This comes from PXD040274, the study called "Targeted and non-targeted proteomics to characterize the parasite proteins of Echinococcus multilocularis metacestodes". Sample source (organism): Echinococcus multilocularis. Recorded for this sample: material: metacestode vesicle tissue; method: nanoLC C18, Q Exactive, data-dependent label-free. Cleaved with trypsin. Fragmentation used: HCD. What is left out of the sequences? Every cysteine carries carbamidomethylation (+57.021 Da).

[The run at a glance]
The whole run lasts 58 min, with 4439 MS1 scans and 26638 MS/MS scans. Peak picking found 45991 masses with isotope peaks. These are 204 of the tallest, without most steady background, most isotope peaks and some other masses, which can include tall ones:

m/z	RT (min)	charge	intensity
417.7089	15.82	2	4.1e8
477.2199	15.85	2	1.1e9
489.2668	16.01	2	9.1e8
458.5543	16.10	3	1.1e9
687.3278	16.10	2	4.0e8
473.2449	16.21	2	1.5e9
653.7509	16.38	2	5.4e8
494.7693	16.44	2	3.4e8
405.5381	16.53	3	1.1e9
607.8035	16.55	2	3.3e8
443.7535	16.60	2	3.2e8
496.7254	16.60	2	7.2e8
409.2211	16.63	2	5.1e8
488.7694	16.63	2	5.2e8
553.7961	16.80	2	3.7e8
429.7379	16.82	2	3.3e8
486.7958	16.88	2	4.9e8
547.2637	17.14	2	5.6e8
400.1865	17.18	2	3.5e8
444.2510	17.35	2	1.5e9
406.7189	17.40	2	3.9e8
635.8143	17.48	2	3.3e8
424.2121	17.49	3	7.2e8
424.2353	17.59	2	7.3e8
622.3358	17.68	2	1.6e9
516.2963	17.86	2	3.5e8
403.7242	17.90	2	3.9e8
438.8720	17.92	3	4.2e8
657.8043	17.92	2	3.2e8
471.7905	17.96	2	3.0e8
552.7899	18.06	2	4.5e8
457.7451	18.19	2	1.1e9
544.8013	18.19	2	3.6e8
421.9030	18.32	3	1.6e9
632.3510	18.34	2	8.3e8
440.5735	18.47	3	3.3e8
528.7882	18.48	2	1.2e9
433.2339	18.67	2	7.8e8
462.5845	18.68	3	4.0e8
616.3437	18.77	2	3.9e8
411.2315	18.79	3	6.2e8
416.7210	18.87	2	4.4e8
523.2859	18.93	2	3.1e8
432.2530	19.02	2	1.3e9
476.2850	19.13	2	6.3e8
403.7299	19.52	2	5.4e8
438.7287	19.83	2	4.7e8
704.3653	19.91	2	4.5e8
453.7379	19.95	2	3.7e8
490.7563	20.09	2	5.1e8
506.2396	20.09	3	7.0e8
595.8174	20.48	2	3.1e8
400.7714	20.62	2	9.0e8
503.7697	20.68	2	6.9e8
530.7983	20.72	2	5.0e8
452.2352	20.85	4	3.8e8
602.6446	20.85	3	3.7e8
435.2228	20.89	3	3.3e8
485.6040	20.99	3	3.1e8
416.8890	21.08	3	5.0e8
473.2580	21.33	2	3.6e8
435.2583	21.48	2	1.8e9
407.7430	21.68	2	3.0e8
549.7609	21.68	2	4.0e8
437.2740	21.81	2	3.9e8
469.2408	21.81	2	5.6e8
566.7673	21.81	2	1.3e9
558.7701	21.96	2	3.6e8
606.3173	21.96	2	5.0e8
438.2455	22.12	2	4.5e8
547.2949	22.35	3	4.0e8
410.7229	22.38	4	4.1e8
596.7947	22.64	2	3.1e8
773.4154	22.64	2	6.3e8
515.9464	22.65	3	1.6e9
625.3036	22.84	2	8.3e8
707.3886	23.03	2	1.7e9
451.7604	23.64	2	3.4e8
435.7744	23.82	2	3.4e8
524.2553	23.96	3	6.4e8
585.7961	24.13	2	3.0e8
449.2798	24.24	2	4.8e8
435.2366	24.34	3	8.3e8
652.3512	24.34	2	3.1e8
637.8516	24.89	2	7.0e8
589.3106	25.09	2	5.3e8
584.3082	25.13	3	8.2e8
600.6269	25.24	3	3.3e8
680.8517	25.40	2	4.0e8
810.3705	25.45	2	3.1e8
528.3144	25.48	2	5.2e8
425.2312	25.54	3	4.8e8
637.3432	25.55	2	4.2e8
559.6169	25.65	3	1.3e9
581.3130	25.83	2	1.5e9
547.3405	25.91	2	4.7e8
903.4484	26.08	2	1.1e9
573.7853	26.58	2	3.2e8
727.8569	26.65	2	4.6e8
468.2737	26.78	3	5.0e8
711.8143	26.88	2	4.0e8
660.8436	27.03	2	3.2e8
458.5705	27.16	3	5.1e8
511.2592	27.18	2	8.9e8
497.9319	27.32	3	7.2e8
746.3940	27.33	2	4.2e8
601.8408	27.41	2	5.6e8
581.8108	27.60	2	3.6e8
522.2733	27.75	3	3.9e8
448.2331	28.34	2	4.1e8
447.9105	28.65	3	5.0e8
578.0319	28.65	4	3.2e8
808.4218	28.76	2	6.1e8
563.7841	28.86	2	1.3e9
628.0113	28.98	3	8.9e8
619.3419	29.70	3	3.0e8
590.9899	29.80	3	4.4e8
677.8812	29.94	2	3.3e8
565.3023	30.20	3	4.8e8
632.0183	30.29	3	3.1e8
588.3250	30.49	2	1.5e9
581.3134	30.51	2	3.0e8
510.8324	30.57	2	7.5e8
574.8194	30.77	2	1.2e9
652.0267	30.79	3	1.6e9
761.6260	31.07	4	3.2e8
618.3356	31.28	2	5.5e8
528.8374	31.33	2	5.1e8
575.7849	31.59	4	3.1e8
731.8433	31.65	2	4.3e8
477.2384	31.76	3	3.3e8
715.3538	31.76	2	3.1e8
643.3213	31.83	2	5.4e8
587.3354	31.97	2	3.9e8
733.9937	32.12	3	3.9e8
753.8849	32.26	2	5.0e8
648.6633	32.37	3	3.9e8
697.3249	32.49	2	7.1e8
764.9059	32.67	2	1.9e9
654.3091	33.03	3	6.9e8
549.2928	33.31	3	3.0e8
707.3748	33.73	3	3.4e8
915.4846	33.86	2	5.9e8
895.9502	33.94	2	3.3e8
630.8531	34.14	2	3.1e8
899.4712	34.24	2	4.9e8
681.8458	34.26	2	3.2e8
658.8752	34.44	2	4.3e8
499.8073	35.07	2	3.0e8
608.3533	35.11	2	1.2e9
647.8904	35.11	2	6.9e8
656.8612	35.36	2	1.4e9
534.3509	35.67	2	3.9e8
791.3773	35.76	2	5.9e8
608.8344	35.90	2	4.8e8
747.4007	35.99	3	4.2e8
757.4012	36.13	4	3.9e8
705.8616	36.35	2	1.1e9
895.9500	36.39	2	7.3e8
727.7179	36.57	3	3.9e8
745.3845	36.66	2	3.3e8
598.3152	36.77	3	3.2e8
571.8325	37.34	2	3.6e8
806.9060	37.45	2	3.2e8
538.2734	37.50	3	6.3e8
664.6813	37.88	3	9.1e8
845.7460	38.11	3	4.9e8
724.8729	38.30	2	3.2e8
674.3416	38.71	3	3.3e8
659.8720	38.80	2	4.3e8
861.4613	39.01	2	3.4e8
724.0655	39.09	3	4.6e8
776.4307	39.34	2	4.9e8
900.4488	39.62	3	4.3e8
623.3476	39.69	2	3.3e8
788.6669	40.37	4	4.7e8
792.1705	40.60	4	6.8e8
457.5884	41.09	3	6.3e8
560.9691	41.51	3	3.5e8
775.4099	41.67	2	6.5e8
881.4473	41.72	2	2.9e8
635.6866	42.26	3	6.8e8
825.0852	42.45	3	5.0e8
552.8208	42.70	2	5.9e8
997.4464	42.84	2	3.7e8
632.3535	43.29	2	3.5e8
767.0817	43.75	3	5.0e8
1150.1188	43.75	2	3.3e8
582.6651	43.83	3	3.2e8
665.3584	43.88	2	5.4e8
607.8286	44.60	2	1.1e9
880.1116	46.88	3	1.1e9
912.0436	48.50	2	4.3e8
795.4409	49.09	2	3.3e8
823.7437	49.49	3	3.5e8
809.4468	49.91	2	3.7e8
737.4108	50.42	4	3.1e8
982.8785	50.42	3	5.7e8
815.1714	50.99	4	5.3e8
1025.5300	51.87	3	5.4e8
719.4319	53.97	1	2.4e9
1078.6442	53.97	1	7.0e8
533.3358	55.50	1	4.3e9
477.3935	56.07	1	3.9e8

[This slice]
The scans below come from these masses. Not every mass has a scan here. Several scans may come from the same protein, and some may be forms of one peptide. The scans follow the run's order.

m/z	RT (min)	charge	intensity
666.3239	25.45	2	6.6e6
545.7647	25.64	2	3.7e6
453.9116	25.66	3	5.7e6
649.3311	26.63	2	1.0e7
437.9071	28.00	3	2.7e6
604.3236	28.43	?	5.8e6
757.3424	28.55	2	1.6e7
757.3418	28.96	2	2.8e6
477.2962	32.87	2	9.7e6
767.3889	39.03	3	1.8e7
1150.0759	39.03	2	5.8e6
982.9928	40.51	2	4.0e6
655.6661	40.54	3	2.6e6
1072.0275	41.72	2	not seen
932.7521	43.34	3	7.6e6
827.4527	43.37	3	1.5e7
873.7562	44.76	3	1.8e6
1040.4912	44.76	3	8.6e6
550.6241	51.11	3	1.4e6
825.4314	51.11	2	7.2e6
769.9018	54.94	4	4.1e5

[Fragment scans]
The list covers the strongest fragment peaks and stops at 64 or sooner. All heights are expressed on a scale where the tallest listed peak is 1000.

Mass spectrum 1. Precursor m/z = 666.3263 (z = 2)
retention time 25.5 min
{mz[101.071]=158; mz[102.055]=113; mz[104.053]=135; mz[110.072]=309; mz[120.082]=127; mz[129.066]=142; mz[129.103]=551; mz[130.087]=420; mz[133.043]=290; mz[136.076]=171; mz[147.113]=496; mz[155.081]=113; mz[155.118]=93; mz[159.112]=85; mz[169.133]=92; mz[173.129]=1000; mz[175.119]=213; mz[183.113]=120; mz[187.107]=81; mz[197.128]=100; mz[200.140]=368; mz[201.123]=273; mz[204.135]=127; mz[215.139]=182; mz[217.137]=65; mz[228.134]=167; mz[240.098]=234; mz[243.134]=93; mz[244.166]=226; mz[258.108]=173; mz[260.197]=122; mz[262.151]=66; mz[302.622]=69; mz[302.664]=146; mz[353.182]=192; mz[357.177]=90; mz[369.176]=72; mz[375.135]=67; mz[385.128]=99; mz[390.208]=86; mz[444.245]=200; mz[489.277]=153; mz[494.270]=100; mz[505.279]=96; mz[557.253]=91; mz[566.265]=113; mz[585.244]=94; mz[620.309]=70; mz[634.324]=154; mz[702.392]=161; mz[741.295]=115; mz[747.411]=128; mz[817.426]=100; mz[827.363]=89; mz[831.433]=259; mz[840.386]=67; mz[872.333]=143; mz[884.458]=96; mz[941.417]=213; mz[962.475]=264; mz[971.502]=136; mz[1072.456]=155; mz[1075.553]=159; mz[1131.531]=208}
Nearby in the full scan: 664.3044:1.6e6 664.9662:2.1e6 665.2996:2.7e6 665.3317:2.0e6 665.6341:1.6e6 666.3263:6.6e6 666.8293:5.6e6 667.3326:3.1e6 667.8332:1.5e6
Annotated peaks:
147.113	y1 +K
260.197	y2 +I
505.279	y4 +NM
634.324	y5 +E
747.411	y6 +I
884.458	y7 +H
971.502	y8 +S
1131.531	y9 +C
566.265	y9 2+
201.123	b2 +TV
585.244	b5 +CSH
827.363	b7 +IE
941.417	b8 +N
1072.456	b9 +M
129.103	y1-H2O
130.087	y1-NH3
183.113	b2-H2O
173.129	a2
557.253	a5
215.139	int IE-CO
243.134	int IE
357.177	int IEN
375.135	int ENM
385.128	int CSH
102.055	imm(E)
104.053	imm(M)
110.072	imm(H)
133.043	imm(C(cam))
Interpretation: TVCSHIENMIK
Confidence in the match: 0.99
Close rivals: n/a
Protein: Large ribosomal subunit protein uL6 (EmuJ_001076300, A0A068YLU6)
Probably co-isolated: EQLMENVVQSR, charge 2, m/z 666.84; its peaks: y1 175.119, b2 258.108, y2 262.151, y3 390.208, y4 489.277, y6 702.392, y7 831.433, y8 962.475, y9 1075.553

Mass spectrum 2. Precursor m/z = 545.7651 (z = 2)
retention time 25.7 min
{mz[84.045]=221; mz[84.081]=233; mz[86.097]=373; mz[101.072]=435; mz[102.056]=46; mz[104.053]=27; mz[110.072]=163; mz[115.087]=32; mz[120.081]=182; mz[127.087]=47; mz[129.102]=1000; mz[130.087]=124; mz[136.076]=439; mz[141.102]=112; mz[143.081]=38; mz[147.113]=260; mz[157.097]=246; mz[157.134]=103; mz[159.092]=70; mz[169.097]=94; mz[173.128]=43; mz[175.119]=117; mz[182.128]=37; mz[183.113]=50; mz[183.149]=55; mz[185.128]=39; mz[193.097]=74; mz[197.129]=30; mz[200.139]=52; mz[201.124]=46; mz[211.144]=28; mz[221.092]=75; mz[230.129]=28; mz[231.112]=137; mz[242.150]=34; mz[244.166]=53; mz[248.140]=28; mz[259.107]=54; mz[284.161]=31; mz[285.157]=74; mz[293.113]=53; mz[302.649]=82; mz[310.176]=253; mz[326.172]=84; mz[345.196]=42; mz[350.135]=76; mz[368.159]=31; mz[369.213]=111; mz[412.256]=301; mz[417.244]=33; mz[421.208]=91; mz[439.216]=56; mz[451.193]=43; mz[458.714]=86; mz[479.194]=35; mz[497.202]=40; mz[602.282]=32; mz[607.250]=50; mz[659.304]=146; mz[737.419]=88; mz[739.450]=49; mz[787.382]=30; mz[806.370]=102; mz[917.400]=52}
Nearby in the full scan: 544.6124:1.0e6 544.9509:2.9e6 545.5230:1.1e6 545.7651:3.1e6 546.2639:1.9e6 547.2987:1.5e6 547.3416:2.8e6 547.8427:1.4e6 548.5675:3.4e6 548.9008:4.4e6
Annotated peaks:
147.113	y1 +K
310.176	y2 +Y
439.216	y3 +E
602.282	y4 +Y
659.304	y5 +G
806.370	y6 +F
157.097	b2 +GV
285.157	b3 +Q
130.087	y1-NH3
421.208	y3-H2O
917.400	y7-NH3
458.714	y7-H2O 2+
129.102	a2
193.097	int GY-CO
221.092	int GY
293.113	int YE
350.135	int GYE
368.159	int FGY
497.202	int FGYE
84.045	imm(E-H2O)
84.081	imm(K-NH3)
101.072	imm(Q)
102.056	imm(E)
120.081	imm(F)
136.076	imm(Y)
Interpretation: GVQFGYEYK
Confidence in the match: 0.99
Close rivals: n/a
Protein: Large ribosomal subunit protein uL6 (EmuJ_001076300, A0A068YLU6)

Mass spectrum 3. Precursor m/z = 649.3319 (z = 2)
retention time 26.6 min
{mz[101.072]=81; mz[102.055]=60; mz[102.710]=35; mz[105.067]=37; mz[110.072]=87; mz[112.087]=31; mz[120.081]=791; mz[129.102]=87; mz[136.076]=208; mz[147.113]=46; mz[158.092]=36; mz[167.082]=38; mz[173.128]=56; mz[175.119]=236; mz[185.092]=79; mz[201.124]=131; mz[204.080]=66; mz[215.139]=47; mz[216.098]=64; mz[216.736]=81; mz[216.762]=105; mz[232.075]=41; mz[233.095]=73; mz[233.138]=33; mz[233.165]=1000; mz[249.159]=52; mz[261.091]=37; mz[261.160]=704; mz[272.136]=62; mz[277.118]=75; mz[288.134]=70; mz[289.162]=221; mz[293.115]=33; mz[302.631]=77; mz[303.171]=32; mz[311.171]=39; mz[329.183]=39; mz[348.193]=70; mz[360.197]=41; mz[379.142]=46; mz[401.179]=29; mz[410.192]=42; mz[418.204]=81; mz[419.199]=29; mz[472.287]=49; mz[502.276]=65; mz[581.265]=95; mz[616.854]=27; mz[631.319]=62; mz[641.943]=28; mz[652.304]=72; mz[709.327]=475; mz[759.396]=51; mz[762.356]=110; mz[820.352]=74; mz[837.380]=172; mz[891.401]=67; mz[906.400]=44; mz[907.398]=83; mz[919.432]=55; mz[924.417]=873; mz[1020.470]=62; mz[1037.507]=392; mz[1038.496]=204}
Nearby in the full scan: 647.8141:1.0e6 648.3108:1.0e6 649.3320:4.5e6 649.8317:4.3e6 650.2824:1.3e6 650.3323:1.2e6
Annotated peaks:
175.119	y1 +R
289.162	y2 +N
418.204	y3 +E
581.265	y4 +Y
652.304	y5 +A
709.327	y6 +G
837.380	y7 +Q
419.199	y7 2+
924.417	y8 +S
1037.507	y9 +I
261.160	b2 +LF
158.092	y1-NH3
272.136	y2-NH3
401.179	y3-NH3
820.352	y7-NH3
410.192	y7-H2O 2+
906.400	y8-H2O
907.398	y8-NH3
1020.470	y9-NH3
233.165	a2
173.128	int IS-CO
201.124	int IS
216.098	int SQ
293.115	int YE
311.171	int ISQ-H2O
329.183	int ISQ
348.193	int FIS
101.072	imm(Q)
102.055	imm(E)
112.087	imm(R-NH3)
120.081	imm(F)
136.076	imm(Y)
Interpretation: LFISQGAYENR
Confidence in the match: 0.99
Close rivals: n/a
Protein: Vacuolar proton pump subunit B (EmuJ_001077900, A0A068YLI8)

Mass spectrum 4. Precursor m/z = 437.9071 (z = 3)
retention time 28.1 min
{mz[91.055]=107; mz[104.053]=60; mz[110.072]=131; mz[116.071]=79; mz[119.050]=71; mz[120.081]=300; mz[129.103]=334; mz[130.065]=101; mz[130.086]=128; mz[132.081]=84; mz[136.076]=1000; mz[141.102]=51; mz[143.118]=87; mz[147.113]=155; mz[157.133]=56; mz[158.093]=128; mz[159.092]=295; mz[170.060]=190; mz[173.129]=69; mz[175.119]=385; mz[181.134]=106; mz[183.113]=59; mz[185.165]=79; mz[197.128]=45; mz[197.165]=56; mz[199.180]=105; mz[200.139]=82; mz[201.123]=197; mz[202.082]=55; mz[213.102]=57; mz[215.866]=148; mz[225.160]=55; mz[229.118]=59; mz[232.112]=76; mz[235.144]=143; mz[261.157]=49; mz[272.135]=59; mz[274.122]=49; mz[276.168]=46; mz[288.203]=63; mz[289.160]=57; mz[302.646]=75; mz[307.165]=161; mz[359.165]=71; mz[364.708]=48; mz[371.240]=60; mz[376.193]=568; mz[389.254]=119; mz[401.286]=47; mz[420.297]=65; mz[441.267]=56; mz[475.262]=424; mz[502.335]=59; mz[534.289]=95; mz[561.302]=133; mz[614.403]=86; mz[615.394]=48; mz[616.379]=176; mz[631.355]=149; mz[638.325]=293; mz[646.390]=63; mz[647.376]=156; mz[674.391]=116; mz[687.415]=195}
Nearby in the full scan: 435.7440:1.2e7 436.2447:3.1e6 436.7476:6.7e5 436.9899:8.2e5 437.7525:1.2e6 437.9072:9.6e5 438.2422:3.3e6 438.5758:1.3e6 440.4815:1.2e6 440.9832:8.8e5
Annotated peaks:
175.119	y1 +R
289.160	y2 +N
376.193	y3 +S
475.262	y4 +V
638.325	y5 +Y
276.168	b2 +KF
389.254	b3 +L
561.302	b5 +DG
674.391	b6 +I
158.093	y1-NH3
272.135	y2-NH3
359.165	y3-NH3
371.240	b3-H2O
646.390	a6
201.123	int LD-CO
202.082	int SN
229.118	int LD
120.081	imm(F)
136.076	imm(Y)
Interpretation: KFLDGIYVSNR
Confidence in the match: 0.99
Close rivals: n/a
Protein: Large ribosomal subunit protein uL6 (EmuJ_001076300, A0A068YLU6)

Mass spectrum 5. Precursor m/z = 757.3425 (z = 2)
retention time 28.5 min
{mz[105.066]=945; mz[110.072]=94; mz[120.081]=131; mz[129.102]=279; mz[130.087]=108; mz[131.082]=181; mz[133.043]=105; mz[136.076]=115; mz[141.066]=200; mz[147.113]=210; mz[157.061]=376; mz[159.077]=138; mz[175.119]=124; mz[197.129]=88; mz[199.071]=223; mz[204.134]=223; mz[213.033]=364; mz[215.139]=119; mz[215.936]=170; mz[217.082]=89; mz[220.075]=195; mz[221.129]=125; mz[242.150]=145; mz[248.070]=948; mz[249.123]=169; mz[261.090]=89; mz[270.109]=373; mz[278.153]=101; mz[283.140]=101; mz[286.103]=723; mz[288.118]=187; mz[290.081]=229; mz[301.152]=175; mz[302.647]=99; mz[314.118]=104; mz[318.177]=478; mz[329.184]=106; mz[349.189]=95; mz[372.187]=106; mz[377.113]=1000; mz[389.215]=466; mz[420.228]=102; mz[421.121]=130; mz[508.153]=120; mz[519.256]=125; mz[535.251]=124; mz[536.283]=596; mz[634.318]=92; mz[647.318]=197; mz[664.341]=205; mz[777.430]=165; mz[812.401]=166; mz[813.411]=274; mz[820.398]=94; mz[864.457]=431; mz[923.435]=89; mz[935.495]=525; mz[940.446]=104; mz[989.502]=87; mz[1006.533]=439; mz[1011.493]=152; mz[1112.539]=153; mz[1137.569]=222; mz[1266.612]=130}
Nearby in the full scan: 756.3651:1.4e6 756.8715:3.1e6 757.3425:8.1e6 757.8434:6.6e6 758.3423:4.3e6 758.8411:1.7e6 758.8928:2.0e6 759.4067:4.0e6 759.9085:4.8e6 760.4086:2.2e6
Annotated peaks:
147.113	y1 +K
204.134	y2 +G
318.177	y3 +N
389.215	y4 +A
536.283	y5 +F
664.341	y6 +Q
777.430	y7 +L
864.457	y8 +S
935.495	y9 +A
1006.533	y10 +A
1137.569	y11 +M
1266.612	y12 +E
248.070	b2 +SC
377.113	b3 +E
508.153	b4 +M
129.102	y1-H2O
130.087	y1-NH3
301.152	y3-NH3
372.187	y4-NH3
519.256	y5-NH3
647.318	y6-NH3
989.502	y10-NH3
220.075	a2
131.082	int AS-CO
141.066	int AS-H2O
159.077	int AS
242.150	int LQ
261.090	int EM
290.081	int CE
329.184	int SLQ
421.121	int CEM
120.081	imm(F)
133.043	imm(C(cam))
Interpretation: SCEMAASLQFANGK
Confidence in the match: 0.99
Close rivals: n/a
Protein: Ester hydrolase C11orf54 (EmuJ_000699900, A0A068Y3Y1)

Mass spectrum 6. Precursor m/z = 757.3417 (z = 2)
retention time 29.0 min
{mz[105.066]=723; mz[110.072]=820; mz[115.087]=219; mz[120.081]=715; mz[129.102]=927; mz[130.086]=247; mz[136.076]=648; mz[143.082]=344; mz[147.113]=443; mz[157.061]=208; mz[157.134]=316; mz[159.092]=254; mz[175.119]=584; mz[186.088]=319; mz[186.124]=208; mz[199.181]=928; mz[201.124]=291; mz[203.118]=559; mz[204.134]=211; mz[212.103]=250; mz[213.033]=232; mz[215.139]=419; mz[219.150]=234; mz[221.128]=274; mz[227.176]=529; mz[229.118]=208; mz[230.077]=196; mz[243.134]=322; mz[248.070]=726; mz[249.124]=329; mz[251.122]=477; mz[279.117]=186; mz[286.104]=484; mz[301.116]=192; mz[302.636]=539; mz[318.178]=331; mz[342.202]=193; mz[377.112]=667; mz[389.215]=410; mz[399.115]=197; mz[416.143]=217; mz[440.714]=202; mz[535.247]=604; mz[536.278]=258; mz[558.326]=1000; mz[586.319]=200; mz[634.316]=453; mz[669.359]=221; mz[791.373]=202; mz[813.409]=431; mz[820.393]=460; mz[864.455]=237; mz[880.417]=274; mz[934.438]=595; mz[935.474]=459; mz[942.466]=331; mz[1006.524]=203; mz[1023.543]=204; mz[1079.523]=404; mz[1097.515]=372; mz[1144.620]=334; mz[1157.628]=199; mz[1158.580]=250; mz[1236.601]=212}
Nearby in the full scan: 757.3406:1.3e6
The same precursor as scan 5 and at about the same time. Shared peaks include scan 5's b3, y1, y2, y3, y4, y5, y8 and y10.
Annotated peaks:
147.113	y1 +K
204.134	y2 +G
318.178	y3 +N
389.215	y4 +A
536.278	y5 +F
864.455	y8 +SLQ
1006.524	y10 +AA
248.070	b2 +SC
377.112	b3 +E
129.102	y1-H2O
130.086	y1-NH3
186.124	y2-H2O
120.081	imm(F)
Interpretation: SCEMAASLQFANGK
Confidence in the match: 0.99
Close rivals: n/a
Protein: Ester hydrolase C11orf54 (EmuJ_000699900, A0A068Y3Y1)

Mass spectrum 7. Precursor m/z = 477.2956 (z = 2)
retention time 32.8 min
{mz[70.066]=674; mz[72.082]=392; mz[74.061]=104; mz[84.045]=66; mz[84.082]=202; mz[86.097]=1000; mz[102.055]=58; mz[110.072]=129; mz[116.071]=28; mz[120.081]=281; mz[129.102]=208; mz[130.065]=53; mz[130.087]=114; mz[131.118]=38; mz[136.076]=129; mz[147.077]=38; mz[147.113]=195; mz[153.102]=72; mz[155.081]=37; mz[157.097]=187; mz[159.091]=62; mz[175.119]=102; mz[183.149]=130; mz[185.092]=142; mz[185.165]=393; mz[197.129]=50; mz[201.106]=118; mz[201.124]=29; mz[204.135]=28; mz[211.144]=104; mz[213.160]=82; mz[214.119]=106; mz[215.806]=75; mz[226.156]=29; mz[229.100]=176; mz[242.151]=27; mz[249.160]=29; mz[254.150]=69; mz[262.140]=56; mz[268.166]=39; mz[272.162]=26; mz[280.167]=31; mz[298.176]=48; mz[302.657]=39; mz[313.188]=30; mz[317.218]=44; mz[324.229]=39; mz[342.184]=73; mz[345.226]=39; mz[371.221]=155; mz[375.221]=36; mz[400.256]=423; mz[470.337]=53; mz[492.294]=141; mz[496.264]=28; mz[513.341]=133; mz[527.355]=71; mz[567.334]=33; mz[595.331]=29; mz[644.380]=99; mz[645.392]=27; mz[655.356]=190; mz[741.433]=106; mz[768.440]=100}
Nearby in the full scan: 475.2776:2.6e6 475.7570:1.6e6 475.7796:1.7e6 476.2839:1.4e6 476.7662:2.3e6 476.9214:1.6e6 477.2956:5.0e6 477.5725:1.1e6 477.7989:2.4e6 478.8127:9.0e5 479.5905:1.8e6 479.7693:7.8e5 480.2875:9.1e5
Annotated peaks:
147.113	y1 +K
400.256	y4 +PGV
513.341	y5 +L
644.380	y6 +M
741.433	y7 +P
371.221	y7 2+
213.160	b2 +VI
129.102	y1-H2O
130.087	y1-NH3
185.165	a2
155.081	int PG
157.097	int GV
183.149	int IP-CO
201.106	int PM-CO
211.144	int IP
229.100	int PM
254.150	int PGV
268.166	int LPG
342.184	int IPM
595.331	int PMLPGV
70.066	imm(P)
72.082	imm(V)
84.082	imm(K-NH3)
86.097	imm(L/I)
Interpretation: VIPMLPGVK
Confidence in the match: 0.99
Close rivals: n/a
Protein: Large ribosomal subunit protein uL6 (EmuJ_001076300, A0A068YLU6)

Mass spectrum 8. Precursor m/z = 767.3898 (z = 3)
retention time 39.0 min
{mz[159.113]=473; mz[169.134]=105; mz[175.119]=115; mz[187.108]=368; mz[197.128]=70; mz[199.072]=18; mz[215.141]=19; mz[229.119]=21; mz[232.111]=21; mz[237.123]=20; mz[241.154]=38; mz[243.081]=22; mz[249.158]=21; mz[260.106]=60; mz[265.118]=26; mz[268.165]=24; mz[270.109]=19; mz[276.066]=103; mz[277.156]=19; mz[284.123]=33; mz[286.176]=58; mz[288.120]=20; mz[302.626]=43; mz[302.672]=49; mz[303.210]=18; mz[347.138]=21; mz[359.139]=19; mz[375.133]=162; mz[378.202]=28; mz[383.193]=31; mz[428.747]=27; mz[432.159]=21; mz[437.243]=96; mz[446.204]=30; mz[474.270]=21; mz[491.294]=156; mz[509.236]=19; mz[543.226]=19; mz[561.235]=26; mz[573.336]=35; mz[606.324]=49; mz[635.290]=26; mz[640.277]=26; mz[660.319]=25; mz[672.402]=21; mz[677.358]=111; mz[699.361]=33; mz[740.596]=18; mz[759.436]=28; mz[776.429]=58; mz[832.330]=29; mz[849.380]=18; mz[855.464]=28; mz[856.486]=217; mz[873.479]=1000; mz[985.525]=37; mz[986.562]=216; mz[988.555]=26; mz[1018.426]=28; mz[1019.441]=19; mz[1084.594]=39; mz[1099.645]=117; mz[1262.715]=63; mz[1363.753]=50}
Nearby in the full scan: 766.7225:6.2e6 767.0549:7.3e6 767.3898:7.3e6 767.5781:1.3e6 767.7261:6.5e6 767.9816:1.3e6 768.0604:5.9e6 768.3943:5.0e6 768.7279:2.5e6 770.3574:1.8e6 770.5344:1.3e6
Annotated peaks:
175.119	y1 +R
303.210	y2 +K
491.294	y4 +TS
606.324	y5 +D
677.358	y6 +A
776.429	y7 +V
873.479	y8 +P
437.243	y8 2+
986.562	y9 +L
1099.645	y10 +L
1262.715	y11 +Y
1363.753	y12 +T
187.108	b2 +SV
286.176	b3 +V
446.204	b4 +C
561.235	b5 +D
474.270	y4-NH3
855.464	y8-H2O
268.165	b3-H2O
543.226	b5-H2O
1018.426	b10-H2O
159.113	a2
169.134	int PV-CO
197.128	int PV
232.111	int VC-CO
237.123	int TY-CO
249.158	int YL-CO
260.106	int VC
265.118	int TY
270.109	int ADT-H2O
276.066	int CD
277.156	int YL
288.120	int ADT
375.133	int VCD
378.202	int TYL
383.193	int PVAD
Interpretation: SVVCDVGSMTYLLPVADTSKR isolated at M+2
Confidence in the match: 0.99
Close rivals: n/a
Protein: Ester hydrolase C11orf54 (EmuJ_000699900, A0A068Y3Y1)

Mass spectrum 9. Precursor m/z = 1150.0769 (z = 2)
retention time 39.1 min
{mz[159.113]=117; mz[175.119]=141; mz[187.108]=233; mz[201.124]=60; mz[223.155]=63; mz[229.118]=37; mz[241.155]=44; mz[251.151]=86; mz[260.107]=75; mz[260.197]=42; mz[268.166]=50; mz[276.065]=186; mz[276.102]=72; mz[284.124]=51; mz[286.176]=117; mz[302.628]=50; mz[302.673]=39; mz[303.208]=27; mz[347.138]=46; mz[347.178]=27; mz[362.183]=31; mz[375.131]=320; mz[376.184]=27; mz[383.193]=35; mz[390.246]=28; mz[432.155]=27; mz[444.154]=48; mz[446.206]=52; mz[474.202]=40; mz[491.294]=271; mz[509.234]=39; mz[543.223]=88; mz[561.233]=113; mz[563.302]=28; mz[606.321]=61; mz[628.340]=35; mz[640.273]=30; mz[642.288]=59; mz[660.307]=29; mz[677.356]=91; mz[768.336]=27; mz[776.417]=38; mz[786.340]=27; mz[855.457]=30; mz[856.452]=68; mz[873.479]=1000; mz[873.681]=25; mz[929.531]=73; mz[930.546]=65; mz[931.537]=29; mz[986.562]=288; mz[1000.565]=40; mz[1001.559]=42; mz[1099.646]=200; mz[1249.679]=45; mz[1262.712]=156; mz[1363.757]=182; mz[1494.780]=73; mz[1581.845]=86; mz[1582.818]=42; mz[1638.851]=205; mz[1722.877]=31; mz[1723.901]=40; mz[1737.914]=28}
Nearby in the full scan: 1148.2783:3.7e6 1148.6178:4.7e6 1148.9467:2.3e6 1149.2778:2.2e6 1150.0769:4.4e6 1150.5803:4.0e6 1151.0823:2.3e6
Annotated peaks:
175.119	y1 +R
390.246	y3 +SK
491.294	y4 +T
606.321	y5 +D
677.356	y6 +A
776.417	y7 +V
873.479	y8 +P
986.562	y9 +L
1099.646	y10 +L
1262.712	y11 +Y
1363.757	y12 +T
1581.845	y14 +SM
1638.851	y15 +G
1737.914	y16 +V
187.108	b2 +SV
286.176	b3 +V
446.206	b4 +C
561.233	b5 +D
660.307	b6 +V
856.452	y8-NH3
268.166	b3-H2O
543.223	b5-H2O
642.288	b6-H2O
786.340	b8-H2O
159.113	a2
260.107	int VC
276.065	int CD
276.102	int GSM
375.131	int VCD
383.193	int PVAD
432.155	int CDVG
474.202	int VVCD
Interpretation: SVVCDVGSMTYLLPVADTSKR isolated at M+1
Confidence in the match: 0.99
Close rivals: n/a
Protein: Ester hydrolase C11orf54 (EmuJ_000699900, A0A068Y3Y1)

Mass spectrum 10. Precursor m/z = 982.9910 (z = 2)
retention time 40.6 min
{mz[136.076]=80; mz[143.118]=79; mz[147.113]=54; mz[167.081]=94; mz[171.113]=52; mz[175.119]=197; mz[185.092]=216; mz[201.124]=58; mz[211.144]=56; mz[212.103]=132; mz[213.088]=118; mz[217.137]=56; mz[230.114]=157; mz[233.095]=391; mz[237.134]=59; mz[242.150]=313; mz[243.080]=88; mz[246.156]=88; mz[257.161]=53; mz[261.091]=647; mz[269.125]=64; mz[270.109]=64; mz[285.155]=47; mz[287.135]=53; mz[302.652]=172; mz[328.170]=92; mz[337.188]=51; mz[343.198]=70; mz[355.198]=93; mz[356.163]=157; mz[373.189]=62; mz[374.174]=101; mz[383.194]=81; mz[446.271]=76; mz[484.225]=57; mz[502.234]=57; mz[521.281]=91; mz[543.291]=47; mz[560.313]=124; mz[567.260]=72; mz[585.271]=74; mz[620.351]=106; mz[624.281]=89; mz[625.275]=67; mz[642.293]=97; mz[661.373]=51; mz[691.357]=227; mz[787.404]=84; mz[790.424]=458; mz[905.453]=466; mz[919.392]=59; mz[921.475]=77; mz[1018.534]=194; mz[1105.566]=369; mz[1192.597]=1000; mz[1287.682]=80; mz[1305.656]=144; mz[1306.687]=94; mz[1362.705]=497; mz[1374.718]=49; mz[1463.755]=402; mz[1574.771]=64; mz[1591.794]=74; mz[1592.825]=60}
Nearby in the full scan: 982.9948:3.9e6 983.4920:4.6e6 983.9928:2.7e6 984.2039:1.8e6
Annotated peaks:
175.119	y1 +R
246.156	y2 +A
446.271	y4 +SI
560.313	y5 +N
691.357	y6 +M
790.424	y7 +V
905.453	y8 +D
1018.534	y9 +I
1105.566	y10 +S
1192.597	y11 +S
1362.705	y13 +GI
1463.755	y14 +T
261.091	b2 +EM
374.174	b3 +I
502.234	b4 +Q
543.291	y5-NH3
1287.682	y12-H2O
1574.771	y15-NH3
787.404	y15-H2O 2+
243.080	b2-H2O
356.163	b3-H2O
484.225	b4-H2O
585.271	b5-H2O
642.293	b6-H2O
233.095	a2
143.118	int GI-CO
171.113	int GI
201.124	int IS
212.103	int QT-H2O
230.114	int QT
242.150	int IQ
269.125	int QTG-H2O
287.135	int QTG
343.198	int IQT
373.189	int MIQ
Interpretation: EMIQTGISSIDVMNSIAR
Confidence in the match: 0.99
Close rivals: n/a
Protein: Vacuolar proton pump subunit B (EmuJ_001077900, A0A068YLI8)

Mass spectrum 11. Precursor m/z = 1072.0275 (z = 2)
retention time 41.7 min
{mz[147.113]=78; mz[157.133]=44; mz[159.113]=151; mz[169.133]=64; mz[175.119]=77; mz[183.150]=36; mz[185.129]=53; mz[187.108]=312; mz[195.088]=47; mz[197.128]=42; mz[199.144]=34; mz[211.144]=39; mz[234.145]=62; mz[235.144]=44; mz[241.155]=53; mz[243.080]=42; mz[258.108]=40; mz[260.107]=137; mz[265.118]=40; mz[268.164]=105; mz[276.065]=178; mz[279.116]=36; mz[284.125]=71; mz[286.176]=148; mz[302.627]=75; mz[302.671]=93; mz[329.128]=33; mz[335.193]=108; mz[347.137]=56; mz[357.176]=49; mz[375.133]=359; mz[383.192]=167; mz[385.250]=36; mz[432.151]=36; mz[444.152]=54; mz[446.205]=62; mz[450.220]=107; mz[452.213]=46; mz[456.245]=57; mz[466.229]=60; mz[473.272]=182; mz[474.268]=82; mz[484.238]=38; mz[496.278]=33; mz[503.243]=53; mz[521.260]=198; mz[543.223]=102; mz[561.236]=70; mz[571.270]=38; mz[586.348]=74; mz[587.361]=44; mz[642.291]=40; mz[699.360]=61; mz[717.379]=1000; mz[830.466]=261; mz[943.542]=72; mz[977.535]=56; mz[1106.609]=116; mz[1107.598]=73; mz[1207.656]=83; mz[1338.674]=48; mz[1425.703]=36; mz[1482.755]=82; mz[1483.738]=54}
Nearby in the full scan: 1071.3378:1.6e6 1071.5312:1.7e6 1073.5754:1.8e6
Annotated peaks:
147.113	y1 +K
234.145	y2 +S
335.193	y3 +T
450.220	y4 +D
521.260	y5 +A
717.379	y7 +PV
830.466	y8 +L
943.542	y9 +L
1106.609	y10 +Y
1207.656	y11 +T
1482.755	y14 +GSM
187.108	b2 +SV
286.176	b3 +V
446.205	b4 +C
561.236	b5 +D
503.243	y5-H2O
699.360	y7-H2O
268.164	b3-H2O
543.223	b5-H2O
642.291	b6-H2O
159.113	a2
169.133	int PV-CO
183.150	int LP-CO
197.128	int PV
199.144	int VV
211.144	int LP
260.107	int VC
265.118	int TY
276.065	int CD
375.133	int VCD
383.192	int PVAD
484.238	int PVADT
571.270	int PVADTS
Interpretation: SVVCDVGSMTYLLPVADTSK isolated at M+1
Confidence in the match: 0.99
Close rivals: n/a
Protein: Ester hydrolase C11orf54 (EmuJ_000699900, A0A068Y3Y1)

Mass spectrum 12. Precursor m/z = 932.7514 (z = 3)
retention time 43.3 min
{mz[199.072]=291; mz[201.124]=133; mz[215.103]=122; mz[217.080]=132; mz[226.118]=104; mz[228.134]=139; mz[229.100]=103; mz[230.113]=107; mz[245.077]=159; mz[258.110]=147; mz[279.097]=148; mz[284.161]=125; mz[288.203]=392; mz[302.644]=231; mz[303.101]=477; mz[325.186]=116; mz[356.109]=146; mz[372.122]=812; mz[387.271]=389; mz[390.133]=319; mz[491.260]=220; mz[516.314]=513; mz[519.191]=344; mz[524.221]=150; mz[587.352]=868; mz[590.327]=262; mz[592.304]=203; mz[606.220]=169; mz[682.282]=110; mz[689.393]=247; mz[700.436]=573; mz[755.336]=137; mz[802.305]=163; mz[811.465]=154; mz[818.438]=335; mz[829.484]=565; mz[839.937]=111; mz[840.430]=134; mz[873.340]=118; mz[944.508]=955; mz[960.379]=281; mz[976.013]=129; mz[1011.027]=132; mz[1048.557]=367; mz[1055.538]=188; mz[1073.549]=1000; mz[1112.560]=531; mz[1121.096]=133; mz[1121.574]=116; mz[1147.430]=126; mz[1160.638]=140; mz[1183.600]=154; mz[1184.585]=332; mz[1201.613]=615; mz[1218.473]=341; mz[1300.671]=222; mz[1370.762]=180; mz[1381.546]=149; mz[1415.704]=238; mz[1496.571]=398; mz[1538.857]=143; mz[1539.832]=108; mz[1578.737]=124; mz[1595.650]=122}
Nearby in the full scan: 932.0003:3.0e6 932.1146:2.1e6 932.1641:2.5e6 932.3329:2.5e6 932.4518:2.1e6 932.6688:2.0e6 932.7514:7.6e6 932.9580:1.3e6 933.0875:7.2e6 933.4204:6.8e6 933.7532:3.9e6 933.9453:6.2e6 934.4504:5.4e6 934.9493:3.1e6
Annotated peaks:
288.203	y2 +LR
387.271	y3 +V
516.314	y4 +E
587.352	y5 +A
700.436	y6 +L
829.484	y7 +E
944.508	y8 +D
1073.549	y9 +E
1201.613	y10 +Q
1300.671	y11 +V
1415.704	y12 +D
303.101	b2 +[Acetyl]-ME
390.133	b3 +S
1218.473	b11
1381.546	b12 +Y
1496.571	b13 +D
1595.650	b14 +V
811.465	y7-H2O
1055.538	y9-H2O
1183.600	y10-H2O
1184.585	y10-NH3
592.304	y10-H2O 2+
372.122	b3-H2O
519.191	b4-H2O
606.220	b5-H2O
682.282	b12-H2O 2+
199.072	int ES-H2O
215.103	int DV
217.080	int ES
228.134	int VQ
230.113	int QE-CO
245.077	int ED
258.110	int QE
279.097	int YD
Interpretation: [Acetyl]-MESFSASNHNAYDVQEDELAEVLR
Confidence in the match: 0.99
Close rivals: n/a
Protein: Ester hydrolase C11orf54 (EmuJ_000699900, A0A068Y3Y1)

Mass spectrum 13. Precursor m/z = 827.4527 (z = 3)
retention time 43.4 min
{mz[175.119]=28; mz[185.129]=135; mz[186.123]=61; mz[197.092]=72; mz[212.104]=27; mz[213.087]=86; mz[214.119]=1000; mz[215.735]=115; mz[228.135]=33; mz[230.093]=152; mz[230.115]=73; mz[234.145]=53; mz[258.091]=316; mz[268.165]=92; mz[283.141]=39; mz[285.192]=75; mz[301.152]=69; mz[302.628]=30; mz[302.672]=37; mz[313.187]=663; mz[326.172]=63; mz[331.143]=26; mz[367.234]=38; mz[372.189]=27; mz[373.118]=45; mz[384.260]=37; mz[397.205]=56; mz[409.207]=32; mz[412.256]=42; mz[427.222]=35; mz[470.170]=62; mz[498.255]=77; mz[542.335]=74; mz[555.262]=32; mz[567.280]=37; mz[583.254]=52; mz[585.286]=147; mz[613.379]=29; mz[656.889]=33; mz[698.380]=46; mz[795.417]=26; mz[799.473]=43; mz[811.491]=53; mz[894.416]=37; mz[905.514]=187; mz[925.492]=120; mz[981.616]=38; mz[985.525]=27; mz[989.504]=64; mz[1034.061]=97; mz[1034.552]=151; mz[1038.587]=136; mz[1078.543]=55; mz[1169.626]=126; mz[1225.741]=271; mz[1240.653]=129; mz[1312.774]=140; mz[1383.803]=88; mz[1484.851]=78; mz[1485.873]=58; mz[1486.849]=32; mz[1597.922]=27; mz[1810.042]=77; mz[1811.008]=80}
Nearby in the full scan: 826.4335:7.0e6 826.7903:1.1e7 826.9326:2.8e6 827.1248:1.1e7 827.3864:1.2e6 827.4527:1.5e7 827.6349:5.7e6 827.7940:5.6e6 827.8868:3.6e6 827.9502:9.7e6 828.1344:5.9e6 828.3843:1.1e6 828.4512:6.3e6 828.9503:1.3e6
Annotated peaks:
542.335	y6
981.616	y10
1225.741	y12 +PF
613.379	y12 2+
1312.774	y13 +S
656.889	y13 2+
1383.803	y14 +A
1484.851	y15 +T
1597.922	y16 +L
799.473	y16 2+
1810.042	y18 +PD
905.514	y18 2+
985.525	y19 2+ +C
1034.061	y20 2+ +P
214.119	b2 +VN
313.187	b3 +V
412.256	b4 +V
197.092	b2-NH3
1078.543	b10-NH3
186.123	a2
285.192	a3
384.260	a4
185.129	int LA
213.087	int PD
258.091	int PC
268.165	int PGL
326.172	int PDL
373.118	int CPD
427.222	int PDLT
470.170	int PCPD
498.255	int PDLTA
583.254	int PCPDL
585.286	int PDLTAS
Interpretation: VNVVPCPDLTASPFGLLRPGLAGK isolated at M+2
Confidence in the match: 0.90
Close rivals: n/a
Protein: Ester hydrolase C11orf54 (EmuJ_000699900, A0A068Y3Y1)

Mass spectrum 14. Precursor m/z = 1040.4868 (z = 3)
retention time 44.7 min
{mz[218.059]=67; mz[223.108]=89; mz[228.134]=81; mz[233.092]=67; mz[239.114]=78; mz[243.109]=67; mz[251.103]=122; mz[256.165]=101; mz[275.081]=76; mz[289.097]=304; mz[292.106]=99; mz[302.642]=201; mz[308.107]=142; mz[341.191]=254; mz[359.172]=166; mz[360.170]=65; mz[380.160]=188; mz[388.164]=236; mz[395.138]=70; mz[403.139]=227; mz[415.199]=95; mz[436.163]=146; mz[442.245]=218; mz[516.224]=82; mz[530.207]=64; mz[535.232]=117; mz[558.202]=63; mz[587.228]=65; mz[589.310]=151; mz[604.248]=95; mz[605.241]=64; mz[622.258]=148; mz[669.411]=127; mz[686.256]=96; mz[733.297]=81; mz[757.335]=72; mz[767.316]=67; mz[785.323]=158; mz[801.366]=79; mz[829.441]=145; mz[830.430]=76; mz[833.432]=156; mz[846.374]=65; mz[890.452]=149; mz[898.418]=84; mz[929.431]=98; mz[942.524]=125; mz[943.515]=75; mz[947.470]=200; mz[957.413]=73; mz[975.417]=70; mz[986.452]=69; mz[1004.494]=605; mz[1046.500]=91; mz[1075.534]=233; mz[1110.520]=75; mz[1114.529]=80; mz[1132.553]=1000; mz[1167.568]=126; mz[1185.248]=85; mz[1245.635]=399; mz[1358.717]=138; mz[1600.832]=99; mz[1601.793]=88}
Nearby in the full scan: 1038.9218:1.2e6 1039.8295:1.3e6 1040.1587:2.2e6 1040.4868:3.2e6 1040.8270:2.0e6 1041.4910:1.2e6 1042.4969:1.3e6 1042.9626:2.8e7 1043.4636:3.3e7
Annotated peaks:
341.191	y3 +HGK
442.245	y4 +T
589.310	y5 +F
833.432	y7 +PF
890.452	y8 +G
947.470	y9 +G
1004.494	y10 +G
1075.534	y11 +A
1132.553	y12 +G
1245.635	y13 +L
1358.717	y14 +L
1601.793	y17 +GGQ[Deamidated]
1046.500	y22 2+
1167.568	y24 2+ +IE
251.103	b2 +YS
558.202	b4 +FC
686.256	b5 +Q
785.323	b6 +V
898.418	b7 +I
1114.529	y12-H2O
233.092	b2-H2O
380.160	b3-H2O
767.316	b6-H2O
223.108	a2
530.207	a4
757.335	a6
218.059	int CG
228.134	int QV
239.114	int TH
243.109	int GAGG
275.081	int CGG
289.097	int CQ
308.107	int FC
359.172	int GGPF
388.164	int CQV
395.138	int SFC
436.163	int FCQ
535.232	int FCQV
Interpretation: YSFCQVIESSGVCGGQ[Deamidated]LLGAGGGPFFTHGK isolated at M+1
Confidence in the match: 0.85
Close rivals: something unlisted (0.15)
Protein: Ester hydrolase C11orf54 (EmuJ_000699900, A0A068Y3Y1)

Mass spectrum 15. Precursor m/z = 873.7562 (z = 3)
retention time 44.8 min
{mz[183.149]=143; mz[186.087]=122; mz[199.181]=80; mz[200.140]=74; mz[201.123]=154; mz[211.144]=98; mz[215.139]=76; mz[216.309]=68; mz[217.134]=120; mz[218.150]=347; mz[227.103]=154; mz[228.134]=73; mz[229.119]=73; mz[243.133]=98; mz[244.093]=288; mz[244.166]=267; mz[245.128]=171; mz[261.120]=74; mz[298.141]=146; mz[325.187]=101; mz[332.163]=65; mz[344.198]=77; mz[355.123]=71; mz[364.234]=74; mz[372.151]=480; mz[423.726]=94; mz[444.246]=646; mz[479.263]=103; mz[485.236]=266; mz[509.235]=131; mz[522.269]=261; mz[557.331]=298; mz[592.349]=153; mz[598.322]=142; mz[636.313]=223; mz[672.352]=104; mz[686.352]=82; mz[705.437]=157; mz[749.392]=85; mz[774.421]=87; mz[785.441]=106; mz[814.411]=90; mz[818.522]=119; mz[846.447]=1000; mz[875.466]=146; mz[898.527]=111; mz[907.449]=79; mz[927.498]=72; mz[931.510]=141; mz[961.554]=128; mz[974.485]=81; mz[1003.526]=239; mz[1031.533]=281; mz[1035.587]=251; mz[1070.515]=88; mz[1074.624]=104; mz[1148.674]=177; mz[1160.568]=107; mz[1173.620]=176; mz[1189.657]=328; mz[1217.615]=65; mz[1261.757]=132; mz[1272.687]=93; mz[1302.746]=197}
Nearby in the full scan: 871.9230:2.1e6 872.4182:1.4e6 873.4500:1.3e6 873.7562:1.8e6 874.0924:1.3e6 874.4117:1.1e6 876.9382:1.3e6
Annotated peaks:
522.269	y4
636.313	y5 +N
749.392	y6 +I
846.447	y7 +P
423.726	y7 2+
1031.533	y9 +GQ
1160.568	y10 +E
245.128	y2-NH3
509.235	b6-H2O
325.187	int PIN
Interpretation: DGGPSILAEDYLDIEGQPINPYSR
Confidence in the match: 0.90
Close rivals: n/a
Protein: Vacuolar proton pump subunit B (EmuJ_001077900, A0A068YLI8)
Probably co-isolated: DQQIILHLLDIPEAK, charge 2, m/z 873.49; its peaks: y2 218.150, b2 244.093, b3 372.151, y4 444.246, b4 485.236, y5 557.331, b5 598.322, y6 672.352, y7 785.441, y8 898.527, y9 1035.587, b9 1074.624, y10 1148.674, b10 1189.657, y11 1261.757, b11 1302.746

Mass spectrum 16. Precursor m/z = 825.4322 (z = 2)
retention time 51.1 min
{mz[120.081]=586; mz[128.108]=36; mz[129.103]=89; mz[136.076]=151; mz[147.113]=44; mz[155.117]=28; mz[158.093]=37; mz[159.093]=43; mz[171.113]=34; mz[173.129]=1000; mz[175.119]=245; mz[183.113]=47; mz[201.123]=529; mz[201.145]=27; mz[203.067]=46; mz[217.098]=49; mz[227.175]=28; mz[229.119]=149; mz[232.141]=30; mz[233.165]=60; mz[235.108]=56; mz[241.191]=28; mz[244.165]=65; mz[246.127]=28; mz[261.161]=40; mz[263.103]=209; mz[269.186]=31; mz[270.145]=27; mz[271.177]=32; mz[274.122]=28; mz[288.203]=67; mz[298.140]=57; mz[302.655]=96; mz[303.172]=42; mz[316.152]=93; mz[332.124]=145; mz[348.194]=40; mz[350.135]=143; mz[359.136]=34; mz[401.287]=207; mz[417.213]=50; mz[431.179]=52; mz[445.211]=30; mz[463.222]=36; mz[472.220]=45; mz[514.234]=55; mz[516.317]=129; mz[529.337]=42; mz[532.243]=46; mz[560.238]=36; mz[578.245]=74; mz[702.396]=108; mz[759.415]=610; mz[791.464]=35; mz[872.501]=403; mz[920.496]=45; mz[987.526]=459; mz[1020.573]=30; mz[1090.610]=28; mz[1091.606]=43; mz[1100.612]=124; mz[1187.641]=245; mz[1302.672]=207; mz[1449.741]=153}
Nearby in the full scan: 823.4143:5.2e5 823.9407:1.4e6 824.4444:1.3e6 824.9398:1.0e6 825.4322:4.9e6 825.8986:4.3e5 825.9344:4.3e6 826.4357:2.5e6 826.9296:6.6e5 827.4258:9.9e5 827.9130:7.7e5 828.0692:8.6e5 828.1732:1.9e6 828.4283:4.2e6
Annotated peaks:
175.119	y1 +R
288.203	y2 +L
401.287	y3 +L
516.317	y4 +D
702.396	y5 +W
759.415	y6 +G
872.501	y7 +I
987.526	y8 +D
1100.612	y9 +L
1187.641	y10 +S
1302.672	y11 +D
1449.741	y12 +F
201.123	b2 +SI
348.194	b3 +F
463.222	b4 +D
158.093	y1-NH3
271.177	y2-NH3
183.113	b2-H2O
445.211	b4-H2O
532.243	b5-H2O
173.129	a2
171.113	int IG
203.067	int DS
227.175	int LL
229.119	int LD
233.165	int IF-CO
235.108	int FD-CO
261.161	int IF
263.103	int FD
298.140	int DSL-H2O
316.152	int DSL
332.124	int FDS-H2O
350.135	int FDS
359.136	int GWD
431.179	int DSLD
472.220	int DIGW
120.081	imm(F)
159.093	imm(W)
Interpretation: SIFDSLDIGWDLLR
Confidence in the match: 0.99
Close rivals: n/a
Protein: Vacuolar proton pump subunit B (EmuJ_001077900, A0A068YLI8)

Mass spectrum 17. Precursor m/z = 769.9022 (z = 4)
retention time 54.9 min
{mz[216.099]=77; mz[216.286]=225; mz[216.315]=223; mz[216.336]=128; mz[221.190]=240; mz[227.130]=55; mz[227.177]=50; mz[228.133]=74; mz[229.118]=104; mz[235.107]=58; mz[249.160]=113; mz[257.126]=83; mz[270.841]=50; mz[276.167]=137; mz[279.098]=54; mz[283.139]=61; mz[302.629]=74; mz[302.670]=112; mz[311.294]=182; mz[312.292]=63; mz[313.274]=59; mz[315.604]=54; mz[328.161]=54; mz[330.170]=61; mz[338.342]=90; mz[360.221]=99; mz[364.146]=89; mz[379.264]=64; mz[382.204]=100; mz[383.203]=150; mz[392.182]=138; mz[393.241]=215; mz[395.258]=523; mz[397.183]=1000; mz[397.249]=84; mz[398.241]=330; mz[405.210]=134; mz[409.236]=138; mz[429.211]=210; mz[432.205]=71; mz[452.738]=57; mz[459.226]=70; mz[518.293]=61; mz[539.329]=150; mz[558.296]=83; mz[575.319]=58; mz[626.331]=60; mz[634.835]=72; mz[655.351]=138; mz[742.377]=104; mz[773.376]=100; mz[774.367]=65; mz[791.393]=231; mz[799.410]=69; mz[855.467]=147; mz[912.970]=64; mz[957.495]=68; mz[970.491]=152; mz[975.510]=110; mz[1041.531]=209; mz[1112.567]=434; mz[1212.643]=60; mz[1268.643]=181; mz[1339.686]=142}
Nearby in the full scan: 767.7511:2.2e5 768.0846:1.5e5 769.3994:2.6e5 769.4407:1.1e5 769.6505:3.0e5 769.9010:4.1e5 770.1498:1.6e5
Annotated peaks: none made
Interpretation: unassigned

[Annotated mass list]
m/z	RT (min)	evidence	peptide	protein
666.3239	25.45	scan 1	TVCSHIENMIK	Large ribosomal subunit protein uL6 (A0A068YLU6)
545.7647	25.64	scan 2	GVQFGYEYK	Large ribosomal subunit protein uL6 (A0A068YLU6)
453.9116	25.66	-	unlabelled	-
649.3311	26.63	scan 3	LFISQGAYENR	Vacuolar proton pump subunit B (A0A068YLI8)
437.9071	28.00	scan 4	KFLDGIYVSNR	Large ribosomal subunit protein uL6 (A0A068YLU6)
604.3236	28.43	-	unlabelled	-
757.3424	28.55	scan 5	SCEMAASLQFANGK	Ester hydrolase C11orf54 (A0A068Y3Y1)
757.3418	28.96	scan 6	SCEMAASLQFANGK	Ester hydrolase C11orf54 (A0A068Y3Y1)
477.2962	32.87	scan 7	VIPMLPGVK	Large ribosomal subunit protein uL6 (A0A068YLU6)
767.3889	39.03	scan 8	SVVCDVGSMTYLLPVADTSKR isolated at M+2	Ester hydrolase C11orf54 (A0A068Y3Y1)
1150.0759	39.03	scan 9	SVVCDVGSMTYLLPVADTSKR isolated at M+1	Ester hydrolase C11orf54 (A0A068Y3Y1)
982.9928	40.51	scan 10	EMIQTGISSIDVMNSIAR	Vacuolar proton pump subunit B (A0A068YLI8)
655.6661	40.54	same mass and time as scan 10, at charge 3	EMIQTGISSIDVMNSIAR	Vacuolar proton pump subunit B (A0A068YLI8)
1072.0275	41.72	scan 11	SVVCDVGSMTYLLPVADTSK isolated at M+1	Ester hydrolase C11orf54 (A0A068Y3Y1)
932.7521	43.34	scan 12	[Acetyl]-MESFSASNHNAYDVQEDELAEVLR	Ester hydrolase C11orf54 (A0A068Y3Y1)
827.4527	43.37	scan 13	VNVVPCPDLTASPFGLLRPGLAGK isolated at M+2	Ester hydrolase C11orf54 (A0A068Y3Y1)
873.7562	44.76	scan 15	DGGPSILAEDYLDIEGQPINPYSR	Vacuolar proton pump subunit B (A0A068YLI8)
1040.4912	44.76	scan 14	YSFCQVIESSGVCGGQ[Deamidated]LLGAGGGPFFTHGK isolated at M+1	Ester hydrolase C11orf54 (A0A068Y3Y1)
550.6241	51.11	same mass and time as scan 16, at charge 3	SIFDSLDIGWDLLR	Vacuolar proton pump subunit B (A0A068YLI8)
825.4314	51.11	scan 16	SIFDSLDIGWDLLR	Vacuolar proton pump subunit B (A0A068YLI8)
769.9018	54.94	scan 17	unlabelled	-

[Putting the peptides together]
- Scans 1, 2, 4 and 7: 4 peptides of Large ribosomal subunit protein uL6 (EmuJ_001076300, A0A068YLU6). These scans cover residues 69-88, 122-130 and 171-181 of its 188 residues.
- Scans 3, 10, 15 and 16: 4 peptides of Vacuolar proton pump subunit B (EmuJ_001077900, A0A068YLI8). These scans cover residues 129-152, 157-174 and 451-475 of its 502 residues.
- Scans 5, 6, 8, 9, 11, 12, 13 and 14: 6 peptides of Ester hydrolase C11orf54 (EmuJ_000699900, A0A068Y3Y1). These scans cover residues 1-24 and 36-124 of its 311 residues.